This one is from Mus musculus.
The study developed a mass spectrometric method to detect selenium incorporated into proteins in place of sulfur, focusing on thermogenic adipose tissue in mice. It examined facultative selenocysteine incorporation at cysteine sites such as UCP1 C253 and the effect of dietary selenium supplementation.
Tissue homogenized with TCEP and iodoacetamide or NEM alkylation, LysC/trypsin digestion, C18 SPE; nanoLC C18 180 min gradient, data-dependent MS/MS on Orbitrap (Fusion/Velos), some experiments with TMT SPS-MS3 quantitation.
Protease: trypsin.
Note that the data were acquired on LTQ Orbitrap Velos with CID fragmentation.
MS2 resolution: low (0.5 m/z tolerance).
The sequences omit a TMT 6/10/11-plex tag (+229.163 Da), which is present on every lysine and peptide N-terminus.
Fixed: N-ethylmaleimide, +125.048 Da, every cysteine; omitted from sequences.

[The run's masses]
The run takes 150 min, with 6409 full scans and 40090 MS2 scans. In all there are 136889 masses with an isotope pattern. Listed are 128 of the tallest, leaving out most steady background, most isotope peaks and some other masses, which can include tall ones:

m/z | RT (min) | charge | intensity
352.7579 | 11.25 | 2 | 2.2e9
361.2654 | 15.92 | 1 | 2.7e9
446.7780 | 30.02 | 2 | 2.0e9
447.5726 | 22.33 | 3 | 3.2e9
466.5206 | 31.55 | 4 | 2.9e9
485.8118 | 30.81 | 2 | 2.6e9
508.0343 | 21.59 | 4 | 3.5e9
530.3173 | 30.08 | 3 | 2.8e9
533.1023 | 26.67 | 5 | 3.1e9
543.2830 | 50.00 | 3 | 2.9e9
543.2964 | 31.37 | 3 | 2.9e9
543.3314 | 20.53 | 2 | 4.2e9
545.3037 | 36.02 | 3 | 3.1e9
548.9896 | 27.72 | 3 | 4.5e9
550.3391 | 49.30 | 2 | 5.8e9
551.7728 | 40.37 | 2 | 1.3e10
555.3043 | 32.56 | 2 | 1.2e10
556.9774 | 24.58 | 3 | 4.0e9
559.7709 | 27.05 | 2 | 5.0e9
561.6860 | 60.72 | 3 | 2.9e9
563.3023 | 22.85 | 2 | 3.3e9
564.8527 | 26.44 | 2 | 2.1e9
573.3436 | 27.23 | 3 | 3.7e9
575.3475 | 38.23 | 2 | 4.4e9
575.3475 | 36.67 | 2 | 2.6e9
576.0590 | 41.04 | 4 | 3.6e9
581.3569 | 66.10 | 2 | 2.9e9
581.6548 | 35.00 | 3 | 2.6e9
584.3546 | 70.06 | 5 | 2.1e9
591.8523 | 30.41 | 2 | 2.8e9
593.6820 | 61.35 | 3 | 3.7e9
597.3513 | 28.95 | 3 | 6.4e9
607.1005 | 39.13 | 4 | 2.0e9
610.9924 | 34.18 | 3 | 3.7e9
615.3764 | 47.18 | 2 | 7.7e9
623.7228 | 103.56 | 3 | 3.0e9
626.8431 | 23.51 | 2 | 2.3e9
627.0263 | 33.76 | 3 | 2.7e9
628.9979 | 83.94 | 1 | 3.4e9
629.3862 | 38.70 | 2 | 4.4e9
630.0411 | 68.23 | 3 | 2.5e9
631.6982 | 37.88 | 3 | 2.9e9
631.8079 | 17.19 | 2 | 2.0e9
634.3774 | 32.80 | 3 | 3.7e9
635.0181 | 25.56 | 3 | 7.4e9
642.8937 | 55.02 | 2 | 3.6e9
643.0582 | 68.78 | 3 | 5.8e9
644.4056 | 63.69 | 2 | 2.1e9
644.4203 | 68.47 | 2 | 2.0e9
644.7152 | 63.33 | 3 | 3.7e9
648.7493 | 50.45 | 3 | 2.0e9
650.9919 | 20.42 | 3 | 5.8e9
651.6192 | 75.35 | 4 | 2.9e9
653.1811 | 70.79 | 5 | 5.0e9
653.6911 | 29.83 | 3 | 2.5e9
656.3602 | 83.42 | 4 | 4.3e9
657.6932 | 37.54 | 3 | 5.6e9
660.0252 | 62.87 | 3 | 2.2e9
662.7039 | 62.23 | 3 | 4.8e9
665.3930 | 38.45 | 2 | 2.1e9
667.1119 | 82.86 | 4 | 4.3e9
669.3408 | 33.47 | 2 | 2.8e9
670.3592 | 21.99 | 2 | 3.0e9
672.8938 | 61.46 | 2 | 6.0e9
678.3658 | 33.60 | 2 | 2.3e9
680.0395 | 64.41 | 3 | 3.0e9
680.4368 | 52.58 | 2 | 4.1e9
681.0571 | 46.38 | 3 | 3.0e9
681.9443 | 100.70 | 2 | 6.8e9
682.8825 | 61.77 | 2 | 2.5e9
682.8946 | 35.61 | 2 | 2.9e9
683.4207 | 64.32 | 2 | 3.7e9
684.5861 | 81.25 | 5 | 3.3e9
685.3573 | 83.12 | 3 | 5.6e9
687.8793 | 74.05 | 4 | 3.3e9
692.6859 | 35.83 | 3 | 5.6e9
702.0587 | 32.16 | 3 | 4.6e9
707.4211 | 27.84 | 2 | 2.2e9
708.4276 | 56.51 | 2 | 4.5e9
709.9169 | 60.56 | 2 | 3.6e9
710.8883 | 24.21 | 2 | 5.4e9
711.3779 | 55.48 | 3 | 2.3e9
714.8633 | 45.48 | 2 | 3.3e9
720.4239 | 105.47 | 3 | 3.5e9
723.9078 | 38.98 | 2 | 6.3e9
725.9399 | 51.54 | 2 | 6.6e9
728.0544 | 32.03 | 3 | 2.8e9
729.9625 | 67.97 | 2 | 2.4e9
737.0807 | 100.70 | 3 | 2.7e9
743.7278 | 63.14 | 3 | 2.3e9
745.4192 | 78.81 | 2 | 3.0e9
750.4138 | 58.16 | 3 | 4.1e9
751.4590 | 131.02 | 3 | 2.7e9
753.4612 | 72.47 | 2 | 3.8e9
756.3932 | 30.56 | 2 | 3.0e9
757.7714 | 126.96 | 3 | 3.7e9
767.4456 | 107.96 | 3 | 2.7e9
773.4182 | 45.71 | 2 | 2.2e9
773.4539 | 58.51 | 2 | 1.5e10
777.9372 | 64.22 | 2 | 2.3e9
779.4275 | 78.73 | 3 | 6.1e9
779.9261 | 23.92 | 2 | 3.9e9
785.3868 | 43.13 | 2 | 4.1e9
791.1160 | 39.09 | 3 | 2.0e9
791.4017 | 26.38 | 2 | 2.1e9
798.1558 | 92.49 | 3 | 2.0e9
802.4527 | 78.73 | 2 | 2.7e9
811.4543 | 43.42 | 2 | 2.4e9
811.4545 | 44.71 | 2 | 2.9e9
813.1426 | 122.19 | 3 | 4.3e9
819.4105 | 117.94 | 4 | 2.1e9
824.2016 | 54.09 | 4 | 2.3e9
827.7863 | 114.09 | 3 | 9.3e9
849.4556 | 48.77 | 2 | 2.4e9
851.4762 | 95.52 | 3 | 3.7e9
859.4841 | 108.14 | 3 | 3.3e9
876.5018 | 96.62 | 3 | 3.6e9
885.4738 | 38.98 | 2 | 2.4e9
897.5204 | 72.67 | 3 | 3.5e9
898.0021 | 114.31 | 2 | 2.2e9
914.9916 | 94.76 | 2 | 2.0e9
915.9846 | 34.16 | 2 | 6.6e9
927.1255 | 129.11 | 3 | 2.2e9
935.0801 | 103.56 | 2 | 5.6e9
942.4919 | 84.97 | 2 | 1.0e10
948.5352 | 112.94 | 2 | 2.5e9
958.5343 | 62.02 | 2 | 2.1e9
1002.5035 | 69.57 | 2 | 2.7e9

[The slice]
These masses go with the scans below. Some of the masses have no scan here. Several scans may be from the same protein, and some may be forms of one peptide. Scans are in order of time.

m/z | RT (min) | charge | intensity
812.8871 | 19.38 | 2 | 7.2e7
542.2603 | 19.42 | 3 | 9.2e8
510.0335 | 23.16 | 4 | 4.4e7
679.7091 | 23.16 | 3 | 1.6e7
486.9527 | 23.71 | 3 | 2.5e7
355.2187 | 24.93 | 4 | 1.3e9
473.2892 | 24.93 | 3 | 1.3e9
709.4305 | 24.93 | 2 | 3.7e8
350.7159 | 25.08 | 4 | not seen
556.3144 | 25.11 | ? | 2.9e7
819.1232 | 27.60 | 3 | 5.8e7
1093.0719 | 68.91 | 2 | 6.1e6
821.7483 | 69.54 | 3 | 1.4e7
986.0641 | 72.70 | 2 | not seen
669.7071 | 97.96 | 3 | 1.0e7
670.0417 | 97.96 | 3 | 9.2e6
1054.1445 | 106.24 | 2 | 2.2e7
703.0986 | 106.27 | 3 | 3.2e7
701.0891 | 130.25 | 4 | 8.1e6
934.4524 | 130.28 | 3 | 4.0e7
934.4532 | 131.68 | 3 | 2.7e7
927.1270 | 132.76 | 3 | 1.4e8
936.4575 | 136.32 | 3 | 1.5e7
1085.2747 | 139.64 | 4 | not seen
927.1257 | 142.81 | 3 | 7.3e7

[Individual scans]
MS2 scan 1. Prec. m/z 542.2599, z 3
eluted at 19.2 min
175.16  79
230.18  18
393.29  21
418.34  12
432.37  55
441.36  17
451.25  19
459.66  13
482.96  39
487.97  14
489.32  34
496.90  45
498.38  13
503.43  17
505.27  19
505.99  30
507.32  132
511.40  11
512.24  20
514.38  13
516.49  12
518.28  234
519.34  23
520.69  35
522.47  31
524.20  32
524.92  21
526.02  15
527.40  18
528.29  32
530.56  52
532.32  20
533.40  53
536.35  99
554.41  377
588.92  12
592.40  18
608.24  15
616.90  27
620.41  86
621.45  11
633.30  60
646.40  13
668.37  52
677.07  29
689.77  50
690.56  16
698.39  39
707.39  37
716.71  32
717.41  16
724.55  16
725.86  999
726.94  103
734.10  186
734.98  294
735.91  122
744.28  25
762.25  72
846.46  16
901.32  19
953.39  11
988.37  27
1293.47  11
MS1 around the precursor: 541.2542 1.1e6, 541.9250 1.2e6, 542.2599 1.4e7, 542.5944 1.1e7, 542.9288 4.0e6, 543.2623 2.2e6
Explained peaks: b9 2+ at 725.86; b7 2+ at 554.41; y3 at 518.28; b2 at 507.32; p-H2O 3+ at 536.35; b3 at 620.41; y1 at 175.16; y5 at 762.25; y4 at 633.30; b5 2+ at 432.37; b8 2+ at 668.37; b6 2+ at 496.90; b4 at 707.39; b2-H2O at 489.32; y7-NH3 at 988.37; y9 2+ at 616.90; y5-H2O at 744.28; y3 M+1 at 519.34; b1 at 393.29; b3 M+1 at 621.45
Proposed sequence: YNISREDCDR (0.99)

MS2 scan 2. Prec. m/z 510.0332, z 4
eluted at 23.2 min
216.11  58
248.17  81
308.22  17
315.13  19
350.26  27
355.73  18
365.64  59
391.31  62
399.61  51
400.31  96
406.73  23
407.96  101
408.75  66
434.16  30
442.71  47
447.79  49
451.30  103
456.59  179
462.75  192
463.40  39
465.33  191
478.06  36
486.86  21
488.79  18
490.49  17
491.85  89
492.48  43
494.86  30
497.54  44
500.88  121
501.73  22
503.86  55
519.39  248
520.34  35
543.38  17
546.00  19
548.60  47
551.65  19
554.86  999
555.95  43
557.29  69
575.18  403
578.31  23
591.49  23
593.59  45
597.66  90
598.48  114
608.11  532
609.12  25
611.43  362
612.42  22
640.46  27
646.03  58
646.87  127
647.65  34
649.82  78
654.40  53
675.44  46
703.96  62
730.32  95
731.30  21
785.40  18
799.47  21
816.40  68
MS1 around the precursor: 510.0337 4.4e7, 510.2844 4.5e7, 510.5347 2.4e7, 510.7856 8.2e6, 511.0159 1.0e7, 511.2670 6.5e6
Explained peaks: y12 2+ at 554.86; y13 2+ at 611.43; y11 2+ at 519.39; y10 2+ at 462.75; b8 2+ at 465.33; y14 2+ at 646.87; b9 2+ at 500.88; y13 3+ at 407.96; y8 at 730.32; y16 2+ at 703.96; b12 2+ at 654.40; y15 2+ at 675.44; y8 M+1 at 731.30
Proposed sequence: TNVSGGAIALGHPLGGSGSR (0.99)

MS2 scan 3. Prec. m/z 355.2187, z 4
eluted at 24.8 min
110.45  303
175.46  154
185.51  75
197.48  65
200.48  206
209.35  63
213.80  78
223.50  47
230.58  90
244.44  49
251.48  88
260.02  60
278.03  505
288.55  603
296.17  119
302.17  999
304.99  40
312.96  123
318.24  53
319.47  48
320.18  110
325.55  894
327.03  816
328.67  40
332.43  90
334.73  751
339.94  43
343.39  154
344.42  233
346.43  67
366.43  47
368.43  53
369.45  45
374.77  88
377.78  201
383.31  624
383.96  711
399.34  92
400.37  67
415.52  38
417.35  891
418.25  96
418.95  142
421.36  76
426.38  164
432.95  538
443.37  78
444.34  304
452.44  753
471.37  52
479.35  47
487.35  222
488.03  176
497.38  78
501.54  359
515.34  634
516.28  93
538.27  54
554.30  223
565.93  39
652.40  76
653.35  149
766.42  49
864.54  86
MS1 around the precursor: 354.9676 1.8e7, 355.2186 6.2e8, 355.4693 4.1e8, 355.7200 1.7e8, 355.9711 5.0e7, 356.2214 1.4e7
Explained peaks: y7 3+ at 302.17; y8 3+ at 325.55; y3 at 417.35; b4 2+ or y5 2+ at 327.03; y7 2+ at 452.44; b7 3+ at 334.73; y6 2+ at 383.96; b3 at 515.34; b5 2+ at 383.31; y2 at 288.55; b6 2+ at 432.95; y4 2+ at 278.03; b7 2+ at 501.54; b2 at 444.34; y4 at 554.30; a3 at 487.35; b8 3+ at 377.78; y8 2+ at 488.03; b2-H2O at 426.38; b1 at 343.39; y5 at 653.35; y3 M+1 at 418.25; b3 M+1 at 516.28; y3-H2O at 399.34; b6 at 864.54; b3-H2O at 497.38; b4 at 652.40; y3 2+ at 209.35; y9 2+ at 538.27; y6 at 766.42; b8 2+ at 565.93
Proposed sequence: ITAHLVHELR (0.99)

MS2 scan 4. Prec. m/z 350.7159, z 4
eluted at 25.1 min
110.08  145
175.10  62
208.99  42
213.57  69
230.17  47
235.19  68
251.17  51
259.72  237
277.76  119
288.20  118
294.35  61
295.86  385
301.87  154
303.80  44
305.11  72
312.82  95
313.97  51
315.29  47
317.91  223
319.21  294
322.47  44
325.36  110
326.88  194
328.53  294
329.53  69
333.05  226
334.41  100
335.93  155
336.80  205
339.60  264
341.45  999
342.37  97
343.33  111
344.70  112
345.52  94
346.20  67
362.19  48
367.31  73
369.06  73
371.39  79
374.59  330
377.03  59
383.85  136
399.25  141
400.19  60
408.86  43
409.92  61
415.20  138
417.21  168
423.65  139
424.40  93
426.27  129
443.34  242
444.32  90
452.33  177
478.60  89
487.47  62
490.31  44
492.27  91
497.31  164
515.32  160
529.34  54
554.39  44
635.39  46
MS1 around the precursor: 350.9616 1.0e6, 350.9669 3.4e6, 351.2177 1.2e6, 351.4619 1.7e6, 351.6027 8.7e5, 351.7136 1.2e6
Compared with scan 3, this peptide measures about 18.01 Da lighter. Shared peaks include scan 3's b1, y2, y3, y4, y4 2+, y6 2+ and y7 2+. Shifted by that mass, divided by the ion's charge: scan 3's b2 to 426.27, b3 to 497.31, b5 2+ to 374.59, b7 2+ to 492.27, y9 2+ to 529.34.
Explained peaks: b5 2+ at 374.59; b4 2+ at 317.91; y7 2+ at 452.33; y3 at 417.21; b3 at 497.31; imm(H) at 110.08; y3-H2O at 399.25; y6 2+ at 383.85; b2 at 426.27; y4 2+ at 277.76; y2 at 288.20; b1 at 343.33; b7 2+ at 492.27; y1 at 175.10; y9 2+ at 529.34; a1 at 315.29; y4 at 554.39
Proposed sequence: IT(-18.01)AHLVHELR (0.80)

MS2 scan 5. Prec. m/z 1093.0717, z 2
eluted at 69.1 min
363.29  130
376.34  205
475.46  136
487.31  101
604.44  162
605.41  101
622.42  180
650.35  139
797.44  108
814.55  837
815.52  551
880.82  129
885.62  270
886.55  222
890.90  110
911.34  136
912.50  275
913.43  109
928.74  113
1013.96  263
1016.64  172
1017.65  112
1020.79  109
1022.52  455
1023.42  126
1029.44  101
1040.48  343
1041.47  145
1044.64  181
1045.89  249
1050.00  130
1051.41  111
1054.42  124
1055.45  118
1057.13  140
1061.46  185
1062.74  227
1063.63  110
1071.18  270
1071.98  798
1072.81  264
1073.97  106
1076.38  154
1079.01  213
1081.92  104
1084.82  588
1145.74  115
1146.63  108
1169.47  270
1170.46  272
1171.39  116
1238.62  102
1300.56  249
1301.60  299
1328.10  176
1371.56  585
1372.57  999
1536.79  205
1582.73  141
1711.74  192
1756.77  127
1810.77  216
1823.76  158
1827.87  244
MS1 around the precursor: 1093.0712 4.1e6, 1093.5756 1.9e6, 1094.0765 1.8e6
Explained peaks: y5 at 814.55; b10 at 1371.56; y5 M+1 at 815.52; b7-H2O at 1022.52; b7 at 1040.48; y6 at 885.62; b8 at 1169.47; b9 at 1300.56; y1 at 376.34; a4 at 622.42; y7 at 1016.64; y3 at 604.44; b7 M+1 at 1041.47; b4 at 650.35; b6 at 911.34; y2 at 475.46; y8 at 1145.74; y7 M+1 at 1017.65; b5 at 797.44; b3 at 487.31
Proposed sequence: EAGYFNEEMAPIEVK (0.99)

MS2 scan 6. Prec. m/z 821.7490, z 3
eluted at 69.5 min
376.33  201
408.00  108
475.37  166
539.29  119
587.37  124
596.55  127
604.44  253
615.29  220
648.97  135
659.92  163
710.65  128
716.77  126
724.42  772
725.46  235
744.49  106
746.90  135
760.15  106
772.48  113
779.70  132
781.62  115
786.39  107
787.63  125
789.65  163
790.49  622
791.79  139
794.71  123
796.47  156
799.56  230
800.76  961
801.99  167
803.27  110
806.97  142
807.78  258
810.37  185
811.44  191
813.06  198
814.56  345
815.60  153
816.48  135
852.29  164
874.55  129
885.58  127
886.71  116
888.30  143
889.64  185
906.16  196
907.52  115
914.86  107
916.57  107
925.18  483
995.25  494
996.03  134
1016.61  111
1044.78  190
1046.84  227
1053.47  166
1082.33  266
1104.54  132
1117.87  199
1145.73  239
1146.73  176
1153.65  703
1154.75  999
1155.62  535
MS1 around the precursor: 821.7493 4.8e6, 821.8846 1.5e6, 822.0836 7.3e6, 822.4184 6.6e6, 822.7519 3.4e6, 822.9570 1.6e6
Against scan 5, this peptide measures about 278.10 Da heavier. The peaks in common include scan 5's y1, y2, y3, y5, y6 and y7.
Explained peaks: b11 2+ at 724.42; b16 2+ at 995.25; y14 2+ at 925.18; y5 at 814.56; y17 2+ at 1082.33; y3 at 604.44; b4 at 615.29; y1 at 376.33; b17 2+ at 1044.78; y13 2+ at 889.64; y2 at 475.37; b8 at 1053.47; y5 M+1 at 815.60; b10 2+ or y9 2+ at 648.97; y11 2+ at 779.70; y6 at 885.58; y3-NH3 or a4 at 587.37; y7 at 1016.61; y5 2+ at 408.00
Proposed sequence: AANEAGYFNEEMAPIEVK + a sodium ion in place of a proton (+21.982 Da) (site open) (0.90)

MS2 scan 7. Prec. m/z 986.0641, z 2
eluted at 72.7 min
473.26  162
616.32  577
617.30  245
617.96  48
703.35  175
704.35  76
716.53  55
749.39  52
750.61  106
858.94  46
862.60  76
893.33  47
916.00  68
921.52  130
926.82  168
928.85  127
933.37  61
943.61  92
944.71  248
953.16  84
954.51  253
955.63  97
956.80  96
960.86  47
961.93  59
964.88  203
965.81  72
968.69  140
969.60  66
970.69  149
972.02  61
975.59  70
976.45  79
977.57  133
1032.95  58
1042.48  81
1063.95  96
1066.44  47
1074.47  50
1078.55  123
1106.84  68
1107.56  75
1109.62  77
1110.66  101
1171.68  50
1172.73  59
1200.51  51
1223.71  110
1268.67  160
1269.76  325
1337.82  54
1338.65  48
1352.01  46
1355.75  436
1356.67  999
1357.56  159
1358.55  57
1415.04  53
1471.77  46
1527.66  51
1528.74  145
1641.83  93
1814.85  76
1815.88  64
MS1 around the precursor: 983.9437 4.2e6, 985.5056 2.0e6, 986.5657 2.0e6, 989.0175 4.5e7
Explained peaks: b4 at 616.32; y13 at 1355.75; b4 M+1 at 617.30; b5 at 703.35; a3 at 473.26; y12 at 1268.67; b9 at 1109.62; y8 at 862.60; b5 M+1 at 704.35; y9 at 975.59; y13-H2O at 1337.82; y7 at 749.39; y15 at 1527.66; y11 at 1171.68; y10 at 1074.47
Proposed sequence: TIGDSPPVLLGGPVYTR (0.99)

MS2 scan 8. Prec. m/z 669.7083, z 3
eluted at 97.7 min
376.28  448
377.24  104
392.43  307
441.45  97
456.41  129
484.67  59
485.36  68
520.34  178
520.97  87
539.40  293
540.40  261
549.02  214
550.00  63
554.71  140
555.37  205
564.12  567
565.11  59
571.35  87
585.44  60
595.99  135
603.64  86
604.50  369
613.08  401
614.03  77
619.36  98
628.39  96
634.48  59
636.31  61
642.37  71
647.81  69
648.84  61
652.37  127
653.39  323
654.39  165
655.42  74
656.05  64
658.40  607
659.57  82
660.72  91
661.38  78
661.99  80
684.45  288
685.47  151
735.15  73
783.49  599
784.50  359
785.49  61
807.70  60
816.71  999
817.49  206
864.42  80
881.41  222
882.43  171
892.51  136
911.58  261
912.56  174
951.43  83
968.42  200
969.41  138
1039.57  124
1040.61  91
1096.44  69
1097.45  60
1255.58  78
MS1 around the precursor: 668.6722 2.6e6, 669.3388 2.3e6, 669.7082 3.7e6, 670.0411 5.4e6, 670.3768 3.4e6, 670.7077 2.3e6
Explained peaks: b11 2+ at 816.71; b5 at 783.49; b8 2+ at 564.12; y1 at 376.28; y7 2+ at 613.08; b5 M+1 at 784.50; y3 at 653.39; b5 2+ at 392.43; y2 at 539.40; b4 at 684.45; b6 at 911.58; y4 at 881.41; y6 2+ at 549.02; y5 at 968.42; b7 2+ at 520.34; b6 M+1 at 912.56; y3 M+1 at 654.39; b4 M+1 at 685.47; y5 M+1 at 969.41; b2 or b6 2+ at 456.41; b7 at 1039.57; y1 M+1 at 377.24; y4 2+ at 441.45; b7 M+1 at 1040.61; b3 at 571.35; y5-NH3 at 951.43; y4-NH3 at 864.42; b10 2+ at 735.15; y6 at 1096.44; y3-NH3 at 636.31; y6 M+1 at 1097.45; y5 2+ at 484.67
Proposed sequence: LLDLVQQSCNYK (0.99)

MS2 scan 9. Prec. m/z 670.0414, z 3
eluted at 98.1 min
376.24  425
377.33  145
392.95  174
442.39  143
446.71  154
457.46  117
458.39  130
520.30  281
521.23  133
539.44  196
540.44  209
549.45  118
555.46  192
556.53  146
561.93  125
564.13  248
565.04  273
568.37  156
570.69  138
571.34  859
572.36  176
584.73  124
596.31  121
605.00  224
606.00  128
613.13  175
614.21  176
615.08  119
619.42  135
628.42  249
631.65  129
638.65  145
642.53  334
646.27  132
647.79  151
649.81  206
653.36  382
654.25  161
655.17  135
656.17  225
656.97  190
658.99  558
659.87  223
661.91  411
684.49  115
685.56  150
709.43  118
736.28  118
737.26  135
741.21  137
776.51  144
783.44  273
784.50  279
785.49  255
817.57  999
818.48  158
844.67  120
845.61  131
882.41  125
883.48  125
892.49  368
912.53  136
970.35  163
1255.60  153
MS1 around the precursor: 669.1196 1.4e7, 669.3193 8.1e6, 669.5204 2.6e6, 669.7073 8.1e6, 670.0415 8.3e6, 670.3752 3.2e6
Explained peaks: b3 at 571.34; y1 at 376.24; y3 at 653.36; b7 2+ at 520.30; b5 at 783.44; y2 at 539.44; b3 M+1 at 572.36; y3 M+1 at 654.25; y1 M+1 at 377.33; y10 2+ at 776.51; b4 at 684.49
Proposed sequence: LLDLVQQSCNYK picked at isotope +1 (0.95)

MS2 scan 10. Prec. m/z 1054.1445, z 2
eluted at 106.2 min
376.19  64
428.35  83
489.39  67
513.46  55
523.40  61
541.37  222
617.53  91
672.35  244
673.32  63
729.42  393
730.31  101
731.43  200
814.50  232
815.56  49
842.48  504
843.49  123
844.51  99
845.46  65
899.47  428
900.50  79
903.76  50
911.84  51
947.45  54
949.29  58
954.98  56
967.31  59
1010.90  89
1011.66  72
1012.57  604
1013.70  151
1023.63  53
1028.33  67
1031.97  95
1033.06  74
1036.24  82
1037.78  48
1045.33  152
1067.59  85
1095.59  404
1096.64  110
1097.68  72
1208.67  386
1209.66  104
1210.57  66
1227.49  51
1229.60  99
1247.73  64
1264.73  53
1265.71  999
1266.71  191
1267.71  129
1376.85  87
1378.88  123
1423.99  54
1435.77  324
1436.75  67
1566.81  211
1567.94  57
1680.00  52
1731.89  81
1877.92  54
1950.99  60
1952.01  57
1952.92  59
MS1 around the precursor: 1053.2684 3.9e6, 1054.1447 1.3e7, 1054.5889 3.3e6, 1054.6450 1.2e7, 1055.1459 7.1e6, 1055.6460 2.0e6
Explained peaks: y11 at 1265.71; y8 at 1012.57; b6 at 842.48; b7 at 899.47; b9 at 1095.59; b5 at 729.42; y10 at 1208.67; y13 at 1435.77; b4 at 672.35; a6 at 814.50; b3 at 541.37; y14 at 1566.81; y5 at 731.43; y11 M+1 at 1266.71; p-H2O 2+ at 1045.33; y8 M+1 at 1013.70; b6 M+1 at 843.49; y12 at 1378.88; b9 M+1 at 1096.64; y10 M+1 at 1209.66; b5 M+1 at 730.31; y6 at 844.51; y4 at 617.53; b12 at 1376.85; a9 at 1067.59; b2 at 428.35; b16 at 1731.89; b7 M+1 at 900.50; y2 at 489.39; y13 M+1 at 1436.75; y6 M+1 at 845.46; y1 at 376.19; y11-H2O at 1247.73; b4 M+1 at 673.32; b3-H2O at 523.40; y14 M+1 at 1567.94; a3 at 513.46; y15 at 1680.00
Proposed sequence: PTIMGIGPVPAINGALK (0.99)

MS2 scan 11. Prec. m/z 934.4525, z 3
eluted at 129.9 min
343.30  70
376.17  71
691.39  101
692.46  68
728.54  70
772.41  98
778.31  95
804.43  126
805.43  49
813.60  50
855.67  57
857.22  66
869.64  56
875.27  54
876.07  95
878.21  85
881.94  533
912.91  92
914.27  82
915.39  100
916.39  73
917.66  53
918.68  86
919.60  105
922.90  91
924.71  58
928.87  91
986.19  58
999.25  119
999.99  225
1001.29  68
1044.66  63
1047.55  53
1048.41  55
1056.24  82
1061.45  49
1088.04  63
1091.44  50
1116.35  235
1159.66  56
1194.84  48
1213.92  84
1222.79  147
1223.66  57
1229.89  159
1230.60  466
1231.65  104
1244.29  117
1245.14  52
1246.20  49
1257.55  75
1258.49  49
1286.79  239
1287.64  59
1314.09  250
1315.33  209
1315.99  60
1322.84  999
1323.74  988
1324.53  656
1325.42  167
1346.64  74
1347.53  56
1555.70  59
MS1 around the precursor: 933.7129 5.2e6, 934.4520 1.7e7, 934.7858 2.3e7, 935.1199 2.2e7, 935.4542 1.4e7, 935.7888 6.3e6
Explained peaks: y17 2+ at 1116.35; y18 2+ at 1229.89; y4 at 804.43; b15 2+ at 999.25; b6 at 919.60; y3 at 691.39; b5 at 772.41; y10 2+ at 778.31; p-H2O 3+ at 928.87; y12 2+ at 878.21; b18 2+ at 1213.92; b16 2+ at 1056.24; b10 at 1346.64; y1 at 376.17; y9 2+ at 728.54; b1 at 343.30; b10 M+1 at 1347.53; b7 at 1047.55; y4 M+1 at 805.43
Proposed sequence: LCGSGFQSIVSGCQEICSK with a sodium ion in place of a proton (+21.982 Da) (unlocalised) (0.90)

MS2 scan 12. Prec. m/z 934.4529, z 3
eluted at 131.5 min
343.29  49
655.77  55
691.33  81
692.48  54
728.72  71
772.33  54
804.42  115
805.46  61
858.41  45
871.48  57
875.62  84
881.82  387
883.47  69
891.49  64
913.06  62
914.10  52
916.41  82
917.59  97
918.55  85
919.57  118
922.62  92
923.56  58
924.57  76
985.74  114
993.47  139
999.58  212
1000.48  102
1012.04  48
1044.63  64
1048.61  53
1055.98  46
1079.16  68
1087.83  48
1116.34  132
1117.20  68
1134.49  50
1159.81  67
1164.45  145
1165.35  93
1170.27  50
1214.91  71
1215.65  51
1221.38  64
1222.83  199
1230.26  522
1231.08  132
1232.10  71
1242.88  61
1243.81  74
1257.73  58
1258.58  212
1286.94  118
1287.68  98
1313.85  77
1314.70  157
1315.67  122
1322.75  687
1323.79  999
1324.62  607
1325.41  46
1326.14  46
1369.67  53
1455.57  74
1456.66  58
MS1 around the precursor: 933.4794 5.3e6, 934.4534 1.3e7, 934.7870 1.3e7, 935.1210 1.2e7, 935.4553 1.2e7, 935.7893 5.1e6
Explained peaks: y18 2+ at 1230.26; b15 2+ at 999.58; y17 2+ at 1116.34; b6 at 919.57; y4 at 804.42; y3 at 691.33; y9 at 1455.57; a6 at 891.49; y4 M+1 at 805.46; y9 M+1 at 1456.66; b5 at 772.33; b8 at 1134.49; b17 2+ at 1170.27; b1 at 343.29; y16 2+ at 1087.83; b16 2+ at 1055.98
Proposed sequence: LCGSGFQSIVSGCQEICSK + a sodium ion in place of a proton (+21.982 Da) (site open) (0.40)

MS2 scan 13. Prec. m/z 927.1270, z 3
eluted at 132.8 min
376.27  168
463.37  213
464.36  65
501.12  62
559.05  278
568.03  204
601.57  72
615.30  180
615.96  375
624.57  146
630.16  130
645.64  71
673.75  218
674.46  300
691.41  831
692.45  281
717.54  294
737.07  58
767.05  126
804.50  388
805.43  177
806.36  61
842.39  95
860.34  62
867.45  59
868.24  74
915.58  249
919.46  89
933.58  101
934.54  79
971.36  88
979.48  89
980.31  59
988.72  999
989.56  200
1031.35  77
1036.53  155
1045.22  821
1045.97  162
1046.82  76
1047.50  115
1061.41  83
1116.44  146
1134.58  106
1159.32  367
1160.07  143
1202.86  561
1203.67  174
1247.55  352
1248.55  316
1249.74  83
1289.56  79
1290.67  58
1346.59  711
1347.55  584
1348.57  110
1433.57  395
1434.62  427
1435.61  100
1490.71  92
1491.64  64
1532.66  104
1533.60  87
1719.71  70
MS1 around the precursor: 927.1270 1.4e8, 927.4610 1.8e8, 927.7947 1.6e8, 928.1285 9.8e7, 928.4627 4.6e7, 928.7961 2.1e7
Compared with scan 11, this peptide measures about 21.98 Da lighter. Recurring here: scan 11's b6, b7, y1, y3 and y4. Moved by the same mass, divided by the ion's charge: scan 11's b15 2+ to 988.72, b16 2+ to 1045.22, b18 2+ to 1202.86, y10 2+ to 767.05.
Explained peaks: b15 2+ at 988.72; y3 at 691.41; b16 2+ at 1045.22; y8 at 1346.59; y8 M+1 at 1347.55; b18 2+ at 1202.86; y9 M+1 at 1434.62; y9 at 1433.57; y4 at 804.50; b17 2+ at 1159.32; b9 at 1247.55; b9 M+1 at 1248.55; b11 2+ or y9 2+ at 717.54; y3 M+1 at 692.45; b10 2+ or y8 2+ at 673.75; y2 at 463.37; b9-H2O 2+ at 615.30; y4 M+1 at 805.43; y1 at 376.27; b9 2+ at 624.57; b8-H2O at 1116.44; y10 2+ at 767.05; b7 at 1047.50; b8 at 1134.58; y10 at 1532.66; y5 at 933.58; b12 at 1490.71; b6 at 919.46; b15-H2O 2+ at 979.48; y10 M+1 at 1533.60; y6 at 1061.41; y7 at 1289.56; y7 2+ at 645.64; y2 M+1 at 464.36; b12 M+1 at 1491.64; b13 2+ at 860.34; b12-H2O 2+ at 737.07; y7 M+1 at 1290.67
Proposed sequence: LCGSGFQSIVSGCQEICSK (0.99)

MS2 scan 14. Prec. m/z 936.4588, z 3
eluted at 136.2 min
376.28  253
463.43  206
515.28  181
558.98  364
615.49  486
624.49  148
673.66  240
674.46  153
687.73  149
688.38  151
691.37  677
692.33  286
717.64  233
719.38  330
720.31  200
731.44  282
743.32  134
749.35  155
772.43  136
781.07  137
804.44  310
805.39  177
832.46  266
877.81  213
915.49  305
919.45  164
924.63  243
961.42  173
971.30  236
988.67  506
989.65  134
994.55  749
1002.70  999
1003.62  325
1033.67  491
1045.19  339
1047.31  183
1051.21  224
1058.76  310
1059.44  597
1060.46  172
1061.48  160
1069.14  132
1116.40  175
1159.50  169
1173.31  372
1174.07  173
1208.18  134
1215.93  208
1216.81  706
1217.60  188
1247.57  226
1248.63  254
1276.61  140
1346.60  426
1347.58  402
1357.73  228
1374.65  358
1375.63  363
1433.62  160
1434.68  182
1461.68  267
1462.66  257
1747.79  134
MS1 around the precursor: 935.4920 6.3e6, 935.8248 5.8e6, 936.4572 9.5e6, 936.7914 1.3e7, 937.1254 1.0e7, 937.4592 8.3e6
Explained peaks: -
Proposed sequence: unidentified

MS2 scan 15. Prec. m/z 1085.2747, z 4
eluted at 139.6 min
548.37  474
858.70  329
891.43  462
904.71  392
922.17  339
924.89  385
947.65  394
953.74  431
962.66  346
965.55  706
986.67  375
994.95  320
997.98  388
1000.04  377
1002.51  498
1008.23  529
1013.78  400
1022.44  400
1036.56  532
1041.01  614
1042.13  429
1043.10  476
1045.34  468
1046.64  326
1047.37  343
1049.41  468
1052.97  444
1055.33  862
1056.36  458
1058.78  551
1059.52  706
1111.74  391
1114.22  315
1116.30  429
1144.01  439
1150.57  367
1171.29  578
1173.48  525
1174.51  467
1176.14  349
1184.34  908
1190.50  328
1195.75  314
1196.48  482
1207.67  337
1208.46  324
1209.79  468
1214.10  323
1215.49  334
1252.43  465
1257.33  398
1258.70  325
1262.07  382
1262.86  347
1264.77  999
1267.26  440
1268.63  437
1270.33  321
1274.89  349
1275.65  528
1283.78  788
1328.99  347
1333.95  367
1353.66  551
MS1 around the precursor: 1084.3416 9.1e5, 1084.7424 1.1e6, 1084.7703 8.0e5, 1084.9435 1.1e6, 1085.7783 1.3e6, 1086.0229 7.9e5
Explained peaks: b17 2+ at 1059.52; b19 2+ at 1173.48; y20 2+ at 1196.48; y3 at 548.37; y6 at 891.43; b18 2+ at 1116.30
Proposed sequence: QAIDDDCN(+0.98)QTGQMTAGLLDWPQGTFASQVTLEGDK (0.20); or QAIDDDCNQTGQ(+0.98)MTAGLLDWPQGTFASQVTLEGDK (0.10); or QAIDDDCNQ(+0.98)TGQMTAGLLDWPQGTFASQVTLEGDK (0.10); or QAIDDDCNQTGQMTAGLLDWPQ(+0.98)GTFASQVTLEGDK (0.05)
Positional isomers that this scan does not fully resolve.

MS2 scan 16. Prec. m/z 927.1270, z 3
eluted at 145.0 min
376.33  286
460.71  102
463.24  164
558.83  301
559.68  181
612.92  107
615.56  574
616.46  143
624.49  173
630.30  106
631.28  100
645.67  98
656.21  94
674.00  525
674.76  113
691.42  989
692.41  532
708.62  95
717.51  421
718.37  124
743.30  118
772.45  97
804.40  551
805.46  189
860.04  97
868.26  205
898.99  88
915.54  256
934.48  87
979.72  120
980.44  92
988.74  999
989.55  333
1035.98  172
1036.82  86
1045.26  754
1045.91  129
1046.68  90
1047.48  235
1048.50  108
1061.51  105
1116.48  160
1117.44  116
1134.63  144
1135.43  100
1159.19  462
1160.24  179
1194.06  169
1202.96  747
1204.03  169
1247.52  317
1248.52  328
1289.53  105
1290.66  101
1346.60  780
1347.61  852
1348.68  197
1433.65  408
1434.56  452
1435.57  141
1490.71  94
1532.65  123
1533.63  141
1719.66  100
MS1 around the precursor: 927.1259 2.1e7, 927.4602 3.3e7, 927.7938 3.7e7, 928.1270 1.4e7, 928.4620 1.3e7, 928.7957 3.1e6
The same precursor as scan 13, but 12 min later. The peaks in common include that scan's y1, y2, y3, y4, y6, y7, y8 and y10.
Explained peaks: b15 2+ at 988.74; y3 at 691.42; y8 at 1346.60; b16 2+ at 1045.26; b18 2+ at 1202.96; b9-H2O 2+ at 615.56; y4 at 804.40; y3 M+1 at 692.41; b10 2+ at 674.00; b17 2+ at 1159.19; y9 2+ or b11 2+ at 717.51; y9 or b11 at 1433.65; b9 at 1247.52; y1 at 376.33; b7 at 1047.48; y4 M+1 at 805.46; b9 2+ at 624.49; b16-H2O 2+ at 1035.98; y2 at 463.24; b8-H2O at 1116.48; b8 at 1134.63; y10 M+1 at 1533.63; y10 at 1532.65; b15-H2O 2+ at 979.72; b8-H2O M+1 at 1117.44; b7 M+1 at 1048.50; y6 at 1061.51; y7 at 1289.53; y7 M+1 at 1290.66; b5 at 772.45; b13 2+ at 860.04; b12 at 1490.71
Proposed sequence: LCGSGFQSIVSGCQEICSK (0.99)

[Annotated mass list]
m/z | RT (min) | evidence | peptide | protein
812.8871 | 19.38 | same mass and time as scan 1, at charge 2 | YNISREDCDR | Acaa2
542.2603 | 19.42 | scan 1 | YNISREDCDR | Acaa2
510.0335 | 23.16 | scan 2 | TNVSGGAIALGHPLGGSGSR | Acaa2
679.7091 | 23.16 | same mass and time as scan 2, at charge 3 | TNVSGGAIALGHPLGGSGSR | Acaa2
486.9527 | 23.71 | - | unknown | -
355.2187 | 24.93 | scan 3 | ITAHLVHELR | Acaa2
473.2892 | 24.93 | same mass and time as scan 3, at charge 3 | ITAHLVHELR | Acaa2
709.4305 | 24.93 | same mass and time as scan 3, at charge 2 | ITAHLVHELR | Acaa2
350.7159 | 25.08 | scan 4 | IT(-18.01)AHLVHELR (uncertain) | Acaa2, if the peptide is right
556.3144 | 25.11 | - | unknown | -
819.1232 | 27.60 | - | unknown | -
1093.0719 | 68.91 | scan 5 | EAGYFNEEMAPIEVK | Acaa2
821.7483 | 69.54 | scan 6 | AANEAGYFNEEMAPIEVK, carrying a sodium ion in place of a proton (+21.982 Da) at an undetermined site | Acaa2
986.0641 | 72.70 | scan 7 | TIGDSPPVLLGGPVYTR | Farp2
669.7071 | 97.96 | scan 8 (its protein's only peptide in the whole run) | LLDLVQQSCNYK | Snu13 (rests on one peptide)
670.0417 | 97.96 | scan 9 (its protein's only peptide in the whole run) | LLDLVQQSCNYK picked at isotope +1 | Snu13 (rests on one peptide)
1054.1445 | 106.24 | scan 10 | PTIMGIGPVPAINGALK | Acaa2
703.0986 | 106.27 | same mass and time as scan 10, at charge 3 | PTIMGIGPVPAINGALK | Acaa2
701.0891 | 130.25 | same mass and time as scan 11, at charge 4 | LCGSGFQSIVSGCQEICSK + a sodium ion in place of a proton (+21.982 Da) (site open) | Acaa2
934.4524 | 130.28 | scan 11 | LCGSGFQSIVSGCQEICSK, carrying a sodium ion in place of a proton (+21.982 Da) at an undetermined site | Acaa2
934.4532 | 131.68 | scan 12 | LCGSGFQSIVSGCQEICSK + a sodium ion in place of a proton (+21.982 Da) (site open) (only a guess) | Acaa2, if the peptide is right
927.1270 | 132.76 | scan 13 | LCGSGFQSIVSGCQEICSK | Acaa2
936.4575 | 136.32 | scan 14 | unknown | -
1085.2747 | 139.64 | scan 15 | QAIDDDCN(+0.98)QTGQMTAGLLDWPQGTFASQVTLEGDK (only a guess) | Etfb, if the peptide is right
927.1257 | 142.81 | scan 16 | LCGSGFQSIVSGCQEICSK | Acaa2

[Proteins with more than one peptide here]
- Scans 1, 2, 3, 5, 6, 10, 11, 13 and 16: 7 peptides of 3-ketoacyl-CoA thiolase, mitochondrial (Acaa2, Q8BWT1). These scans cover residues 91-109, 172-181, 192-209, 289-305 and 341-370 of its 397 residues. Scans 4 and 12 may belong here too.